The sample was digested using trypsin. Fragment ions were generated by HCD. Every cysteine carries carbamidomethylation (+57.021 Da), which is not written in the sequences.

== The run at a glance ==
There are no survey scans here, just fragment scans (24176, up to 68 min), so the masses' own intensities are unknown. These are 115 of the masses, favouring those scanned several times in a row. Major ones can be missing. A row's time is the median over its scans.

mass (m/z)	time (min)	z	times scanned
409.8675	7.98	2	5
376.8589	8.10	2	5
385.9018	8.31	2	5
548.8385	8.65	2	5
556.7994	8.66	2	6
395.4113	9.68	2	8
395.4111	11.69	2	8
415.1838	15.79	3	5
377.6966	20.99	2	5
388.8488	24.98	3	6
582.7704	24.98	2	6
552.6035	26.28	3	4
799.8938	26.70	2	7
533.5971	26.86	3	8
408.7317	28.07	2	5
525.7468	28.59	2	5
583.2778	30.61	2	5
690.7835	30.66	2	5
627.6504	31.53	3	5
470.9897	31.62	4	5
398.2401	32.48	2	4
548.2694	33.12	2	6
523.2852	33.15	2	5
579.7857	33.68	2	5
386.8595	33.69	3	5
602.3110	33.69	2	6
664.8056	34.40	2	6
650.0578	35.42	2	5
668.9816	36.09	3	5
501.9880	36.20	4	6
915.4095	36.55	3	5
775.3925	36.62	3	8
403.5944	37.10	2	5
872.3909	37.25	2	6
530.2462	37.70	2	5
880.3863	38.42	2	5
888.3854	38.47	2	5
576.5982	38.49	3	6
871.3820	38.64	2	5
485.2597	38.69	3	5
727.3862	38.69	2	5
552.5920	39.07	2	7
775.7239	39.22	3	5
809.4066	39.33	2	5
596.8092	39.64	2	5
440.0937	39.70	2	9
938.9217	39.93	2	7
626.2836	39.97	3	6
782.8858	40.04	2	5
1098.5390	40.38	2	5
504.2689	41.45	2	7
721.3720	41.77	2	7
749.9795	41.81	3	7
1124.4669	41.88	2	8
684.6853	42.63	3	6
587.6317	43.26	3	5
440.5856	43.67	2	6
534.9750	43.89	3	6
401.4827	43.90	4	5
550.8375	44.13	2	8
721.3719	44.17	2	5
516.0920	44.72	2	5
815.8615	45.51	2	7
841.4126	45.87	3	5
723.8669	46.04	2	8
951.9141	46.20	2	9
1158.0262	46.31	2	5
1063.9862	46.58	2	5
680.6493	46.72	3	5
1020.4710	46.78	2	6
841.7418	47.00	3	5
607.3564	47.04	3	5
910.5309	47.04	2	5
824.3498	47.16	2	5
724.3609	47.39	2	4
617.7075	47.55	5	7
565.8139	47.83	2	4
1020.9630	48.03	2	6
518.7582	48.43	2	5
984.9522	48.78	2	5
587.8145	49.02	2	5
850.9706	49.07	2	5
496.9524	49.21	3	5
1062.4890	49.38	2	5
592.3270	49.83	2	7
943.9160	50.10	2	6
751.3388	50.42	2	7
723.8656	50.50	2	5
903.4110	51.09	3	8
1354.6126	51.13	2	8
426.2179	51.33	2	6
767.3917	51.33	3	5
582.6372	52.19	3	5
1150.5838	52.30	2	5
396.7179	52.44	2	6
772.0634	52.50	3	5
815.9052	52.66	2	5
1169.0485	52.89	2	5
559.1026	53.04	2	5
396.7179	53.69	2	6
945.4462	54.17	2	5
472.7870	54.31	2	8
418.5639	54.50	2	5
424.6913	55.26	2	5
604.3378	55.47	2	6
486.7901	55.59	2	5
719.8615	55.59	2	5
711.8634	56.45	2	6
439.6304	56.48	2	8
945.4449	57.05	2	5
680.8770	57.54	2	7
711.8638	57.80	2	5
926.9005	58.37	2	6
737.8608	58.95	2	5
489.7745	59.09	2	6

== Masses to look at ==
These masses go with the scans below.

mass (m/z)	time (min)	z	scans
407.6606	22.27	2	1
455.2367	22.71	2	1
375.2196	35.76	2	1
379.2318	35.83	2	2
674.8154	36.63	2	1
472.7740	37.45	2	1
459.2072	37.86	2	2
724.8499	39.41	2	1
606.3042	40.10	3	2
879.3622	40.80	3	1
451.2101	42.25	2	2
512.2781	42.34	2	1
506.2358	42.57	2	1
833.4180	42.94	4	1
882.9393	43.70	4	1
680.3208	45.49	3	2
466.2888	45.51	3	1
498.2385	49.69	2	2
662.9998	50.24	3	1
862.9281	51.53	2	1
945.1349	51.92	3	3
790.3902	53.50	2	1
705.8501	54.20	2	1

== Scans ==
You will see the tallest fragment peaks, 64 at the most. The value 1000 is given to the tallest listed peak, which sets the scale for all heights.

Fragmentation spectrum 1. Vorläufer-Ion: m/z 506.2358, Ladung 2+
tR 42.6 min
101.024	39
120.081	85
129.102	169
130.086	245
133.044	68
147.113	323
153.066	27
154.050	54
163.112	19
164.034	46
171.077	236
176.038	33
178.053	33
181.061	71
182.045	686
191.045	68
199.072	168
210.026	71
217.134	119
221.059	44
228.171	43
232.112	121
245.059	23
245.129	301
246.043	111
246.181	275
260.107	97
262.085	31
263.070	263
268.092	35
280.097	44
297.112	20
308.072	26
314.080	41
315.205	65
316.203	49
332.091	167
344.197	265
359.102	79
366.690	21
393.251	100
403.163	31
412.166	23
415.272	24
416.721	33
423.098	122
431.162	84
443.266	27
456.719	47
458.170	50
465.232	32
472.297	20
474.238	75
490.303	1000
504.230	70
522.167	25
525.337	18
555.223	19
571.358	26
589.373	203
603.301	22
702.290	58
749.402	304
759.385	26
Proposed sequence: DM[+15.9949]CVPFVK (near certain, 99%)
Fragment assignments:
* 120.081 = immonium F
* 129.102 = y1-H2O+
* 130.086 = y1-NH3+
* 133.044 = immonium C(cam)
* 147.113 = y1+
* 199.072 = b2-CH4SO+
* 217.134 = PF-CO internal
* 228.171 = y2-H2O+
* 232.112 = CV-CO internal
* 245.059 = b2-H2O+
* 245.129 = PF internal
* 246.181 = y2+
* 260.107 = CV internal
* 263.070 = b2+
* 308.072 = M[+15.9949]C internal
* 344.197 = VPF internal
* 359.102 = b3-CH4SO+
* 366.690 = y6-NH3++
* 393.251 = y3+
* 423.098 = b3+
* 443.266 = VPFV internal
* 458.170 = b4-CH4SO+
* 474.238 = p-CH4SO++
* 490.303 = y4+
* 504.230 = CVPF internal
* 522.167 = b4+
* 555.223 = b5-CH4SO+
* 589.373 = y5+
* 702.290 = b6-CH4SO+
* 749.402 = y6+

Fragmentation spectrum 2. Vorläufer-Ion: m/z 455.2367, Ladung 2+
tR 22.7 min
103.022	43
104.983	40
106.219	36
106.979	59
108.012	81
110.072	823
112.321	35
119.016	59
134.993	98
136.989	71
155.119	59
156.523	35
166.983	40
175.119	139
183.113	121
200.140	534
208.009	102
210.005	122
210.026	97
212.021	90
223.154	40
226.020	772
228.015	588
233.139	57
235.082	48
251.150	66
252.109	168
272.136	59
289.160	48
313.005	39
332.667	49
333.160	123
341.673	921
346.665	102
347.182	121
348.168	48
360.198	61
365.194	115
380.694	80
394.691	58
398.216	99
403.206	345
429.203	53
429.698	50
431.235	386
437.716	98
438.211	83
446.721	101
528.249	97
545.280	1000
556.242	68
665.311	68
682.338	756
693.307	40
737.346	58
Proposed sequence: NLHNAANR (near certain, 99%)
Fragment assignments:
* 110.072 = immonium H
* 175.119 = y1+
* 200.140 = a2+
* 223.154 = LH-CO internal
* 251.150 = LH internal
* 252.109 = HN internal
* 272.136 = y2-NH3+
* 289.160 = y2+
* 333.160 = y6-NH3++
* 341.673 = y6++
* 347.182 = b3-H2O+
* 348.168 = b3-NH3+
* 360.198 = y3+
* 365.194 = b3+
* 398.216 = y7++
* 431.235 = y4+
* 446.721 = p-NH3++
* 528.249 = y5-NH3+
* 545.280 = y5+
* 665.311 = y6-NH3+
* 682.338 = y6+

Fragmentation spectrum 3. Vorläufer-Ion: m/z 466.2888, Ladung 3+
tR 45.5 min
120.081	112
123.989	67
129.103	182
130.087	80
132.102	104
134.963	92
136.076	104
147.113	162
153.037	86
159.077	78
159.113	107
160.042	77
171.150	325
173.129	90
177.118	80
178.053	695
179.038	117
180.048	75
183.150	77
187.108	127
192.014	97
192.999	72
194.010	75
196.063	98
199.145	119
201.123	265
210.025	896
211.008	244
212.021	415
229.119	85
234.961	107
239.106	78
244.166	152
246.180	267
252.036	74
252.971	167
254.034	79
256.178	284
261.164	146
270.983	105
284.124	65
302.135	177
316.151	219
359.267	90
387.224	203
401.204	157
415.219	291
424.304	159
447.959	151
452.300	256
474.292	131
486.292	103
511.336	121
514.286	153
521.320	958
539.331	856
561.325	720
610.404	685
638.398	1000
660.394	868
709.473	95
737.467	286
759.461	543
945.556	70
Proposed sequence: RVPVSVVVSDIVK (near certain, 99%)
Fragment assignments:
* 120.081 = b2-NH3++
* 129.103 = y1-H2O+
* 130.087 = y1-NH3+
* 147.113 = y1+
* 159.113 = VS-CO internal
* 171.150 = VV-CO internal
* 177.118 = b3++
* 187.108 = VS internal
* 199.145 = VV internal
* 201.123 = DI-CO internal
* 229.119 = DI internal
* 246.180 = y2+
* 256.178 = b2+
* 261.164 = b5-H2O++
* 284.124 = VSD-H2O internal
* 302.135 = VSD internal
* 316.151 = SDI internal
* 359.267 = y3+
* 401.204 = VVSD internal
* 415.219 = VSDI internal
* 424.304 = a4+
* 452.300 = b4+
* 474.292 = y4+
* 511.336 = a5+
* 521.320 = b5-H2O+
* 539.331 = b5+
* 561.325 = y5+
* 610.404 = a6+
* 638.398 = b6+
* 660.394 = y6+
* 709.473 = a7+
* 737.467 = b7+
* 759.461 = y7+
* 945.556 = y9+

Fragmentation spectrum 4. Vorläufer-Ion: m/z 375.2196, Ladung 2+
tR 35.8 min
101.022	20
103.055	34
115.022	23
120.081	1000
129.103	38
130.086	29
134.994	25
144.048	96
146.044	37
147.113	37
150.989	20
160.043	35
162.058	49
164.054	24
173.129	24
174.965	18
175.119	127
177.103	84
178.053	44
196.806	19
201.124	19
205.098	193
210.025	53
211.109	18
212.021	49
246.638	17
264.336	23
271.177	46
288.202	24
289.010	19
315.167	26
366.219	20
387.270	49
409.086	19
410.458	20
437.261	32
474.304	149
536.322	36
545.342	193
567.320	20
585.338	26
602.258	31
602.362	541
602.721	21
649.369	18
Proposed sequence: FGASVIR (near certain, 98%)
Fragment assignments:
* 120.081 = immonium F
* 175.119 = y1+
* 177.103 = a2+
* 205.098 = b2+
* 271.177 = y2-NH3+
* 288.202 = y2+
* 315.167 = GASV internal
* 366.219 = p-H2O++
* 387.270 = y3+
* 474.304 = y4+
* 545.342 = y5+
* 585.338 = y6-NH3+
* 602.362 = y6+

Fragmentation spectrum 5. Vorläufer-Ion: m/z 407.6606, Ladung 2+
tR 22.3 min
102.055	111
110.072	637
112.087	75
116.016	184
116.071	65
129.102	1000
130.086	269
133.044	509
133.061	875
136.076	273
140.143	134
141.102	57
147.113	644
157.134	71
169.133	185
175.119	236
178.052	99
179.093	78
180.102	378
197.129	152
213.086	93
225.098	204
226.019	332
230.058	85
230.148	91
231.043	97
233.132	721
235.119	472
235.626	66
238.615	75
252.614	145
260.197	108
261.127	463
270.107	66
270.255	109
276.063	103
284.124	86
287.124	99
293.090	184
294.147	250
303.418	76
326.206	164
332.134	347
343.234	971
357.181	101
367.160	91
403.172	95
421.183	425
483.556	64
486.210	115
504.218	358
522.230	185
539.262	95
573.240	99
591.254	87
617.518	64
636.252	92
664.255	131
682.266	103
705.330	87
Proposed sequence: HPDATCN (very likely, 90%)
Fragment assignments:
* 110.072 = immonium H
* 133.044 = immonium C(cam)
* 133.061 = y1+
* 235.119 = b2+
* 252.614 = b5-H2O++
* 276.063 = y2-NH3+
* 284.124 = PDA internal
* 293.090 = y2+
* 332.134 = b3-H2O+
* 403.172 = b4-H2O+
* 421.183 = b4+
* 504.218 = b5-H2O+
* 522.230 = b5+
* 664.255 = b6-H2O+
* 682.266 = b6+

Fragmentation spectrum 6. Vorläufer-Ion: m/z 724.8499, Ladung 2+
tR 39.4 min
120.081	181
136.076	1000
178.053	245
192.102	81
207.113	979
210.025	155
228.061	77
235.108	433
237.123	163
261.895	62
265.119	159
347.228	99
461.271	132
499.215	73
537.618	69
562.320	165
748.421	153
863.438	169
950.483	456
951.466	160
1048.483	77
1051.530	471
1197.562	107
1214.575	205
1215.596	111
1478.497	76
Proposed sequence: SFYTSDSVTNTVK (near certain, 99%)
Fragment assignments:
* 120.081 = immonium F
* 136.076 = immonium Y
* 207.113 = a2+
* 235.108 = b2+
* 237.123 = YT-CO internal
* 265.119 = YT internal
* 347.228 = y3+
* 461.271 = y4+
* 499.215 = b4+
* 562.320 = y5+
* 748.421 = y7+
* 863.438 = y8+
* 950.483 = y9+
* 1051.530 = y10+
* 1197.562 = y11-NH3+
* 1214.575 = y11+

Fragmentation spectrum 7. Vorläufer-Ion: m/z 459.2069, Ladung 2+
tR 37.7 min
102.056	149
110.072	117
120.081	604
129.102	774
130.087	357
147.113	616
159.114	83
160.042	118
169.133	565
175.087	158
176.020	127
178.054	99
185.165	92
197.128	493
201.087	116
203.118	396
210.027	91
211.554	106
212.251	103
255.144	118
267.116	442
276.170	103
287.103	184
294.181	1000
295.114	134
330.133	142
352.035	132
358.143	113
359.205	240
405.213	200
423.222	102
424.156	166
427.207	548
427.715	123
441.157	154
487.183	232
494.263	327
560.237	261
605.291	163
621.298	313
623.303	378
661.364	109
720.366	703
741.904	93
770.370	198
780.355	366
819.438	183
Proposed sequence: M[+15.9949]FEAEFK (near certain, 99%)
Fragment assignments:
* 102.056 = immonium E
* 120.081 = immonium F
* 129.102 = y1-H2O+
* 130.087 = y1-NH3+
* 147.113 = y1+
* 267.116 = a2+
* 276.170 = y2-H2O+
* 294.181 = y2+
* 295.114 = b2+
* 405.213 = y3-H2O+
* 423.222 = y3+
* 424.156 = b3+
* 427.207 = p-CH4SO++
* 494.263 = y4+
* 560.237 = b5-CH4SO+
* 605.291 = y5-H2O+
* 623.303 = y5+
* 770.370 = y6+

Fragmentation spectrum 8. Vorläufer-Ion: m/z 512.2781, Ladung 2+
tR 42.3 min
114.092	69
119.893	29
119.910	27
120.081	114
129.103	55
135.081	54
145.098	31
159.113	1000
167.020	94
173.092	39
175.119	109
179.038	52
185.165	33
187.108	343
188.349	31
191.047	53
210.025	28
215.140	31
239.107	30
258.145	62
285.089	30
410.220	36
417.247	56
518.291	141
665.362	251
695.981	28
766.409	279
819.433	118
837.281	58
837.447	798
Proposed sequence: SVATFTLER (near certain, 99%)
Fragment assignments:
* 120.081 = immonium F
* 145.098 = AT-CO internal
* 159.113 = a2+
* 173.092 = AT internal
* 175.119 = y1+
* 187.108 = b2+
* 215.140 = TL internal
* 258.145 = b3+
* 410.220 = y7-H2O++
* 417.247 = y3+
* 518.291 = y4+
* 665.362 = y5+
* 766.409 = y6+
* 819.433 = y7-H2O+
* 837.447 = y7+

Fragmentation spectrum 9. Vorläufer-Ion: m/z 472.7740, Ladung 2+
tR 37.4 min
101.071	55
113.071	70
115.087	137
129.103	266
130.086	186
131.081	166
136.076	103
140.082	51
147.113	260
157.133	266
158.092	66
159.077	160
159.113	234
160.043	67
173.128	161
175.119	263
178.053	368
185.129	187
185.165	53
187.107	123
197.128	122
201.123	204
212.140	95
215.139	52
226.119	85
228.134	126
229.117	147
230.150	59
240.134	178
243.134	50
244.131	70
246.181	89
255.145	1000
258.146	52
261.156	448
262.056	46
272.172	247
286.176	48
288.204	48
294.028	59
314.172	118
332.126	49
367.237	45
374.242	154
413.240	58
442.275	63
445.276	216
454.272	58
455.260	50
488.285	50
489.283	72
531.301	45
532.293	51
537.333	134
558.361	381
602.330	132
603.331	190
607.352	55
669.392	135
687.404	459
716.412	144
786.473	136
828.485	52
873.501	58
Proposed sequence: ASVELAINK (near certain, 99%)
Fragment assignments:
* 129.103 = y1-H2O+
* 130.086 = y1-NH3+
* 131.081 = a2+
* 147.113 = y1+
* 159.077 = b2+
* 230.150 = a3+
* 240.134 = b3-H2O+
* 244.131 = y2-NH3+
* 258.146 = b3+
* 261.156 = y2+
* 314.172 = ELA internal
* 374.242 = y3+
* 413.240 = VELA internal
* 445.276 = y4+
* 558.361 = y5+
* 669.392 = y6-H2O+
* 687.404 = y6+
* 786.473 = y7+
* 873.501 = y8+

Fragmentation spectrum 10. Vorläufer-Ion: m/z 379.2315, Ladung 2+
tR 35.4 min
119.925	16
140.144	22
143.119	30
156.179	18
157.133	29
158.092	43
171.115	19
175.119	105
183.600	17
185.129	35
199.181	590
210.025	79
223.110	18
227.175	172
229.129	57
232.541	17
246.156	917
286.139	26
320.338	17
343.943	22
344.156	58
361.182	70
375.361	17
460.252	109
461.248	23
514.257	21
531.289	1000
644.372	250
Proposed sequence: LLAVDAR (near certain, 99%)
Fragment assignments:
* 143.119 = AV-CO internal
* 157.133 = LA-CO internal
* 158.092 = y1-NH3+
* 171.115 = AV internal
* 175.119 = y1+
* 185.129 = LA internal
* 199.181 = a2+
* 227.175 = b2+
* 229.129 = y2-NH3+
* 246.156 = y2+
* 286.139 = AVD internal
* 344.156 = y3-NH3+
* 361.182 = y3+
* 460.252 = y4+
* 514.257 = y5-NH3+
* 531.289 = y5+
* 644.372 = y6+

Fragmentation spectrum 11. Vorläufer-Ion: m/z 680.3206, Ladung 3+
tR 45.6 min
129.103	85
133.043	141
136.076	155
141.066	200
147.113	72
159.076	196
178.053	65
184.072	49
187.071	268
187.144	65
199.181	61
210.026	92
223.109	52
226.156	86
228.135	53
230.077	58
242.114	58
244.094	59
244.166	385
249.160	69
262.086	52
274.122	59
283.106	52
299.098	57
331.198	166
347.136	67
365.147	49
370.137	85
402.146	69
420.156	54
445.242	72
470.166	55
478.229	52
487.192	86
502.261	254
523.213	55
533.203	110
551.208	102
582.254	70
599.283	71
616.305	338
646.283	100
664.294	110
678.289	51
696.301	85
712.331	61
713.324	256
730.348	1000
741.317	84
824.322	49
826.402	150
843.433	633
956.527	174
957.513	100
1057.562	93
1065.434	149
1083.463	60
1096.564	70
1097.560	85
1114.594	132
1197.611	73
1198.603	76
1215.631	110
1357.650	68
Proposed sequence: no reliable match

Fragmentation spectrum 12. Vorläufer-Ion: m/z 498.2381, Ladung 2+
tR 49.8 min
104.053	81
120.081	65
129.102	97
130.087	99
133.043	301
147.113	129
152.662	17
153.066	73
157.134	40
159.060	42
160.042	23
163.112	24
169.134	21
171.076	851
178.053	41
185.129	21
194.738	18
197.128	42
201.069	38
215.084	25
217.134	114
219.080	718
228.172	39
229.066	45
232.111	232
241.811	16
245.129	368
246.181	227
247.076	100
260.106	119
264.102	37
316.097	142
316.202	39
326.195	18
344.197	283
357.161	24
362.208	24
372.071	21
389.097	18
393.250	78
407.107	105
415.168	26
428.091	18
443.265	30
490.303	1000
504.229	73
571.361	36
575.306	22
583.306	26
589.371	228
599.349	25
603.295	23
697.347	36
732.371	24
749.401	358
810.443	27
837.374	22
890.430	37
Compared with scan 1, this peptide measures about 16.00 Da lighter. Recurring here: scan 1's y1+, y2+, y3+, y4+, y5+ and y6+. Moved by the same mass: scan 1's b2+ to 247.076, b3+ to 407.107.
Proposed sequence: DMCVPFVK (near certain, 99%)
Fragment assignments:
* 104.053 = immonium M
* 120.081 = immonium F
* 129.102 = y1-H2O+
* 130.087 = y1-NH3+
* 133.043 = immonium C(cam)
* 147.113 = y1+
* 169.134 = VP-CO internal
* 197.128 = VP internal
* 217.134 = PF-CO internal
* 219.080 = a2+
* 228.172 = y2-H2O+
* 229.066 = b2-H2O+
* 232.111 = CV-CO internal
* 245.129 = PF internal
* 246.181 = y2+
* 247.076 = b2+
* 260.106 = CV internal
* 344.197 = VPF internal
* 357.161 = CVP internal
* 389.097 = b3-H2O+
* 393.250 = y3+
* 407.107 = b3+
* 443.265 = VPFV internal
* 490.303 = y4+
* 504.229 = CVPF internal
* 589.371 = y5+
* 732.371 = y6-NH3+
* 749.401 = y6+

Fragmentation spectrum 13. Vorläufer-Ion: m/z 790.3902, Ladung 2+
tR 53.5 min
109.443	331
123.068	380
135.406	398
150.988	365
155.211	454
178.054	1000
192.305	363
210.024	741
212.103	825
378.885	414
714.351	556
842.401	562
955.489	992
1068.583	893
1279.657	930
Proposed sequence: ANDPNLLQQYFEK (very likely, 90%)
Fragment assignments:
* 212.103 = PN internal
* 714.351 = y5+
* 842.401 = y6+
* 955.489 = y7+
* 1068.583 = y8+
* 1279.657 = y10+

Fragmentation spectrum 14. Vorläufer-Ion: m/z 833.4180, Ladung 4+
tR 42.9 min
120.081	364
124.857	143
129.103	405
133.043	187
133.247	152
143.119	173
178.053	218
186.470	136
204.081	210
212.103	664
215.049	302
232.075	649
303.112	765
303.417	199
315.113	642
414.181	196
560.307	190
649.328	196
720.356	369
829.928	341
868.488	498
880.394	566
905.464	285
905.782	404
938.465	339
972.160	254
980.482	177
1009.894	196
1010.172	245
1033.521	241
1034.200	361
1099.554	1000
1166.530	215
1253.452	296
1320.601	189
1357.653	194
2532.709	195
Proposed sequence: ACALTVAETSKPGDAQAPLKDSTGEASIANLDK isolated at M+1 (very likely, 90%)
Fragment assignments:
* 129.103 = y1-H2O+
* 133.043 = immonium C(cam)
* 204.081 = a2+
* 232.075 = b2+
* 303.112 = b3+
* 560.307 = y5+
* 829.928 = y16++
* 905.464 = y27+++
* 938.465 = y28+++
* 972.160 = y29+++
* 1033.521 = y31+++
* 1099.554 = y22++
* 1320.601 = b27-NH3++
* 1357.653 = y27++

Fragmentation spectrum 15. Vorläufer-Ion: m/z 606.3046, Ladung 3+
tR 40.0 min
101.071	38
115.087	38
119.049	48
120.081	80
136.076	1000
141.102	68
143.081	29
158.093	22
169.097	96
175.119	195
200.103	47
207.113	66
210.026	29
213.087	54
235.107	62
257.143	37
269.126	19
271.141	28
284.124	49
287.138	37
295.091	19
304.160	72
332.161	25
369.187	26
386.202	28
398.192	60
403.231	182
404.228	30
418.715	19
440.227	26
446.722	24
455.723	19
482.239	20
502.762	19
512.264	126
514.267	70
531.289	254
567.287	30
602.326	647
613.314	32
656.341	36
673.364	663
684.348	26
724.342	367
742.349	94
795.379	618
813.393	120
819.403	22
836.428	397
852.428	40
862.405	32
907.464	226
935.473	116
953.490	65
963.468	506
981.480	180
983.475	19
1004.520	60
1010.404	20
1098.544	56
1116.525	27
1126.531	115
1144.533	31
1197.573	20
Proposed sequence: EPFRPDAPAYAAQVER (near certain, 99%)
Fragment assignments:
* 101.071 = immonium Q
* 115.087 = AA-CO internal
* 120.081 = immonium F
* 136.076 = immonium Y
* 141.102 = AP-CO internal
* 143.081 = AA internal
* 158.093 = y1-NH3+
* 169.097 = AP internal
* 175.119 = y1+
* 200.103 = AQ internal
* 207.113 = AY-CO internal
* 213.087 = PD internal
* 235.107 = AY internal
* 257.143 = y4-H2O++
* 271.141 = AAQ internal
* 284.124 = PDA internal
* 287.138 = y2-NH3+
* 304.160 = y2+
* 332.161 = PAY internal
* 369.187 = RPD internal
* 386.202 = y3-NH3+
* 398.192 = b7-H2O++
* 403.231 = y3+
* 418.715 = y7++
* 440.227 = RPDA internal
* 446.722 = b8-H2O++
* 455.723 = b8++
* 482.239 = b9-H2O++
* 502.762 = y9++
* 512.264 = b4-H2O+
* 514.267 = y4-NH3+
* 531.289 = y4+
* 602.326 = y5+
* 613.314 = PFRPD internal
* 656.341 = y6-NH3+
* 673.364 = y6+
* 684.348 = PFRPDA internal
* 724.342 = b6-H2O+
* 742.349 = b6+
* 795.379 = b7-H2O+
* 813.393 = b7+
* 819.403 = y7-NH3+
* 836.428 = y7+
* 907.464 = y8+
* 953.490 = a9+
* 963.468 = b9-H2O+
* 981.480 = b9+
* 1004.520 = y9+
* 1126.531 = b10-H2O+
* 1144.533 = b10+
* 1197.573 = b11-H2O+

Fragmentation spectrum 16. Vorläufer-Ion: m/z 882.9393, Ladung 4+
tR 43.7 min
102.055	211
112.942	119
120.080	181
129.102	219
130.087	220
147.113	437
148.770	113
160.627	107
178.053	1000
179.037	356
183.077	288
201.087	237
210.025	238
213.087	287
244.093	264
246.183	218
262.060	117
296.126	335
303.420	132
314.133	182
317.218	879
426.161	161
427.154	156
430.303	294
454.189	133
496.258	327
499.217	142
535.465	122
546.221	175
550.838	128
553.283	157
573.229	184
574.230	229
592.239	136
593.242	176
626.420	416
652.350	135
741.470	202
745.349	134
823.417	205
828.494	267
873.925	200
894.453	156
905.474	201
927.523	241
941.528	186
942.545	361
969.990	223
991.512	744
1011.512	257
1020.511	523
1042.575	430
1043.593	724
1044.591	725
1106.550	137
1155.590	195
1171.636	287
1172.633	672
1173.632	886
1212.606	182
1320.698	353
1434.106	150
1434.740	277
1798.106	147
Proposed sequence: VAGLGLDKKPLNQSADSDETPDTANPADTSLLM[+15.9949]K (toss-up, 60%)
Fragment assignments:
* 102.055 = immonium E
* 129.102 = y1-H2O+
* 130.087 = y1-NH3+
* 147.113 = y1+
* 296.126 = TPD-H2O internal
* 314.133 = TPD internal
* 496.258 = y9++
* 499.217 = PDTAN internal
* 553.283 = y10++
* 745.349 = y14++
* 823.417 = y7+
* 894.453 = y8+
* 905.474 = b18++
* 969.990 = b19++
* 991.512 = y9+
* 1011.512 = b20-H2O++
* 1020.511 = b20++
* 1212.606 = b24++
Further peaks fit a co-eluting peptide: EAENFETNSNPVIAVK, charge 2, m/z 881.44; its peaks: b2+ 201.087, y2+ 246.183, y3+ 317.218, y4+ 430.303, y6+ 626.420, y11+ 1171.636

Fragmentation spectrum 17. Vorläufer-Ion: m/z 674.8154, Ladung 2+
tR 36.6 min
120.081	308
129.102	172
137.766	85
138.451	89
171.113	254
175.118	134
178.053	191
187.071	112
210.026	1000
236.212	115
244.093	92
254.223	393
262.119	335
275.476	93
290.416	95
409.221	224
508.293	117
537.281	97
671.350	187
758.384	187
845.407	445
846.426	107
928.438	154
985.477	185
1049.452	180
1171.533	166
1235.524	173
Proposed sequence: IGEGM[+15.9949]SSYVAYR (near certain, 99%)
Fragment assignments:
* 171.113 = b2+
* 175.118 = y1+
* 244.093 = GEG internal
* 409.221 = y3+
* 508.293 = y4+
* 671.350 = y5+
* 758.384 = y6+
* 845.407 = y7+
* 985.477 = y9-CH4SO+
* 1049.452 = y9+
* 1171.533 = y11-CH4SO+
* 1235.524 = y11+

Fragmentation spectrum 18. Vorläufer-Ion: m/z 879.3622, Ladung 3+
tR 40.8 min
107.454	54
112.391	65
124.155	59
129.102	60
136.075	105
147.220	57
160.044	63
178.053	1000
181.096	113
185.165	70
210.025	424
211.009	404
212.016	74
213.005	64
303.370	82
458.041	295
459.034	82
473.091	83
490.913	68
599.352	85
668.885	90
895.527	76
Proposed sequence: unassigned

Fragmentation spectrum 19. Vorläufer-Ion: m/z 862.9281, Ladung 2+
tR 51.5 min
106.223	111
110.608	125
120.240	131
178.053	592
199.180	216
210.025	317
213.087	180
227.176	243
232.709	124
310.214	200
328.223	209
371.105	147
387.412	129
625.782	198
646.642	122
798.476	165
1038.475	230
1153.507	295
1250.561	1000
Proposed sequence: ILTFPDAYDTQVGER (very likely, 90%)
Fragment assignments:
* 199.180 = a2+
* 213.087 = PD internal
* 227.176 = b2+
* 310.214 = b3-H2O+
* 328.223 = b3+
* 625.782 = y11++
* 1038.475 = y9+
* 1153.507 = y10+
* 1250.561 = y11+

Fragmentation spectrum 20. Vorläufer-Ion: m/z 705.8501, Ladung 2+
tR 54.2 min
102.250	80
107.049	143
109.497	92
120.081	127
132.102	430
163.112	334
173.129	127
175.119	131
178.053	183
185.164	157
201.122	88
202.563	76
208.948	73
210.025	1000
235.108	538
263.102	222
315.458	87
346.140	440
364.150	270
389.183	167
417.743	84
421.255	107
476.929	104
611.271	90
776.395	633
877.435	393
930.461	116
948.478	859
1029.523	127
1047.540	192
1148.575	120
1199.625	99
Proposed sequence: DFTVATPEEFVR (near certain, 99%)
Fragment assignments:
* 120.081 = immonium F
* 173.129 = TV-CO internal
* 175.119 = y1+
* 201.122 = TV internal
* 235.108 = a2+
* 263.102 = b2+
* 346.140 = b3-H2O+
* 364.150 = b3+
* 421.255 = y3+
* 776.395 = y6+
* 877.435 = y7+
* 930.461 = y8-H2O+
* 948.478 = y8+
* 1029.523 = y9-H2O+
* 1047.540 = y9+
* 1148.575 = y10+

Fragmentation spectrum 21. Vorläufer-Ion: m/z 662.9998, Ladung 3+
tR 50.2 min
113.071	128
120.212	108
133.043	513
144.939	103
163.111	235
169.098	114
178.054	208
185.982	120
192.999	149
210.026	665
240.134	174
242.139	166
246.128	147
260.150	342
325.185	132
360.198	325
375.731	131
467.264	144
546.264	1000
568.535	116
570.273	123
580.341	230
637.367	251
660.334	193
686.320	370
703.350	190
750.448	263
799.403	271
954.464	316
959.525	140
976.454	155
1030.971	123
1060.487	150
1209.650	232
Proposed sequence: APAAGVLGLCTCLRGEAGGR isolated at M+1 (likely, 65%)
Fragment assignments:
* 133.043 = immonium C(cam)
* 169.098 = b2+
* 240.134 = b3+
* 360.198 = y4+
* 467.264 = b6+
* 546.264 = y6+
* 580.341 = b7+
* 637.367 = b8+
* 750.448 = b9+

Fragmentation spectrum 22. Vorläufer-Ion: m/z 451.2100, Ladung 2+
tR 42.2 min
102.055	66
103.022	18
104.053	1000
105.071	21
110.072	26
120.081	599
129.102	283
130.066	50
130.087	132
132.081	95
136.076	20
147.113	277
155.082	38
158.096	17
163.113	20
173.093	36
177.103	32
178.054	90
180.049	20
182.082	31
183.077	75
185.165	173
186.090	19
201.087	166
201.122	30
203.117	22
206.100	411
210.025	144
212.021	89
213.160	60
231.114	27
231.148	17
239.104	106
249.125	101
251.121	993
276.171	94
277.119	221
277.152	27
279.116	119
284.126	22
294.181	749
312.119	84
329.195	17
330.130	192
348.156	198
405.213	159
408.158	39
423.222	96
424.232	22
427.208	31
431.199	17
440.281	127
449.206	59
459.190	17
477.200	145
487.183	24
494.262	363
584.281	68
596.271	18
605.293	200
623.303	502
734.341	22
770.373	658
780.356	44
Compared with scan 7, the neutral mass is about 15.99 Da lighter. Recurring here: that scan's y1+, y2+, y3+, y4+, y5+ and y6+. Moved by the same mass: scan 7's b2+ to 279.116, b3+ to 408.158.
Proposed sequence: MFEAEFK (near certain, 99%)
Fragment assignments:
* 102.055 = immonium E
* 104.053 = immonium M
* 120.081 = immonium F
* 129.102 = y1-H2O+
* 130.087 = y1-NH3+
* 147.113 = y1+
* 173.093 = EA-CO internal
* 183.077 = EA-H2O internal
* 201.087 = EA internal
* 249.125 = FE-CO internal
* 251.121 = a2+
* 276.171 = y2-H2O+
* 277.119 = FE internal
* 277.152 = y2-NH3+
* 279.116 = b2+
* 294.181 = y2+
* 312.119 = EAE-H2O internal
* 330.130 = EAE internal
* 348.156 = FEA internal
* 405.213 = y3-H2O+
* 408.158 = b3+
* 423.222 = y3+
* 477.200 = FEAE internal
* 494.262 = y4+
* 605.293 = y5-H2O+
* 623.303 = y5+
* 770.373 = y6+

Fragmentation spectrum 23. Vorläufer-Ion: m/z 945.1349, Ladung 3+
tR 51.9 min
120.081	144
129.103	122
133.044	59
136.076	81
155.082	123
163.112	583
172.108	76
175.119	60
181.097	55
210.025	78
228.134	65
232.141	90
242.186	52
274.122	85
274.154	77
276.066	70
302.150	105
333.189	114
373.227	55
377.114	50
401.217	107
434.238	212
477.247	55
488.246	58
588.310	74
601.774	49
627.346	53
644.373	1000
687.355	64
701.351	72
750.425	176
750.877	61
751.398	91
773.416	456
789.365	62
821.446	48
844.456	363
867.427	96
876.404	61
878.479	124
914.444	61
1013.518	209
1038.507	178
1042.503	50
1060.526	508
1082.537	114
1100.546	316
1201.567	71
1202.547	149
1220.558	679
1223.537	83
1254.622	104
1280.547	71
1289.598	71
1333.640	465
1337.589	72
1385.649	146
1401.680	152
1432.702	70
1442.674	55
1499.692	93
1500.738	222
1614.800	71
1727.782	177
Proposed sequence: LKGIEEEDVSPGFVLCDTAEPITTGR (near certain, 99%)
Fragment assignments:
* 120.081 = immonium F
* 133.044 = immonium C(cam)
* 155.082 = PG internal
* 175.119 = y1+
* 232.141 = y2+
* 242.186 = b2+
* 274.122 = LC internal
* 276.066 = CD internal
* 302.150 = PGF internal
* 333.189 = y3+
* 377.114 = CDT internal
* 401.217 = PGFV internal
* 434.238 = y4+
* 601.774 = y11-H2O++
* 627.346 = y6-NH3+
* 644.373 = y6+
* 701.351 = b13++
* 750.877 = b14++
* 773.416 = y7+
* 844.456 = y8+
* 867.427 = y16++
* 914.444 = b8+
* 1013.518 = b9+
* 1042.503 = y10-H2O+
* 1060.526 = y10+
* 1082.537 = b10-H2O+
* 1100.546 = b10+
* 1202.547 = y11-H2O+
* 1220.558 = y11+
* 1254.622 = b12+
* 1333.640 = y12+
* 1401.680 = b13+
* 1432.702 = y13+
* 1500.738 = b14+

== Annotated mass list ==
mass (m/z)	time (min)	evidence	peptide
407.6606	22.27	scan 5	HPDATCN
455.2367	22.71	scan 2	NLHNAANR
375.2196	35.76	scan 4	FGASVIR
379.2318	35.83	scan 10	LLAVDAR
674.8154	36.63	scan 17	IGEGM[+15.9949]SSYVAYR
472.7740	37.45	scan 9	ASVELAINK
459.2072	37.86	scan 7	M[+15.9949]FEAEFK
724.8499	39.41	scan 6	SFYTSDSVTNTVK
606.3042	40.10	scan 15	EPFRPDAPAYAAQVER
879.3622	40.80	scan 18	unassigned
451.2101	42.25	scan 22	MFEAEFK
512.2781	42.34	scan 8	SVATFTLER
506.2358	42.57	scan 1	DM[+15.9949]CVPFVK
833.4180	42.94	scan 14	ACALTVAETSKPGDAQAPLKDSTGEASIANLDK isolated at M+1
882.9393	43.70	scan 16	VAGLGLDKKPLNQSADSDETPDTANPADTSLLM[+15.9949]K (uncertain)
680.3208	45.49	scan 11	unassigned
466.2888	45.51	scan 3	RVPVSVVVSDIVK
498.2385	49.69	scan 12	DMCVPFVK
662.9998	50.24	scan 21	APAAGVLGLCTCLRGEAGGR isolated at M+1 (uncertain)
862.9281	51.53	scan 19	ILTFPDAYDTQVGER
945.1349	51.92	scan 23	LKGIEEEDVSPGFVLCDTAEPITTGR
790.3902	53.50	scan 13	ANDPNLLQQYFEK
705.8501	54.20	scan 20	DFTVATPEEFVR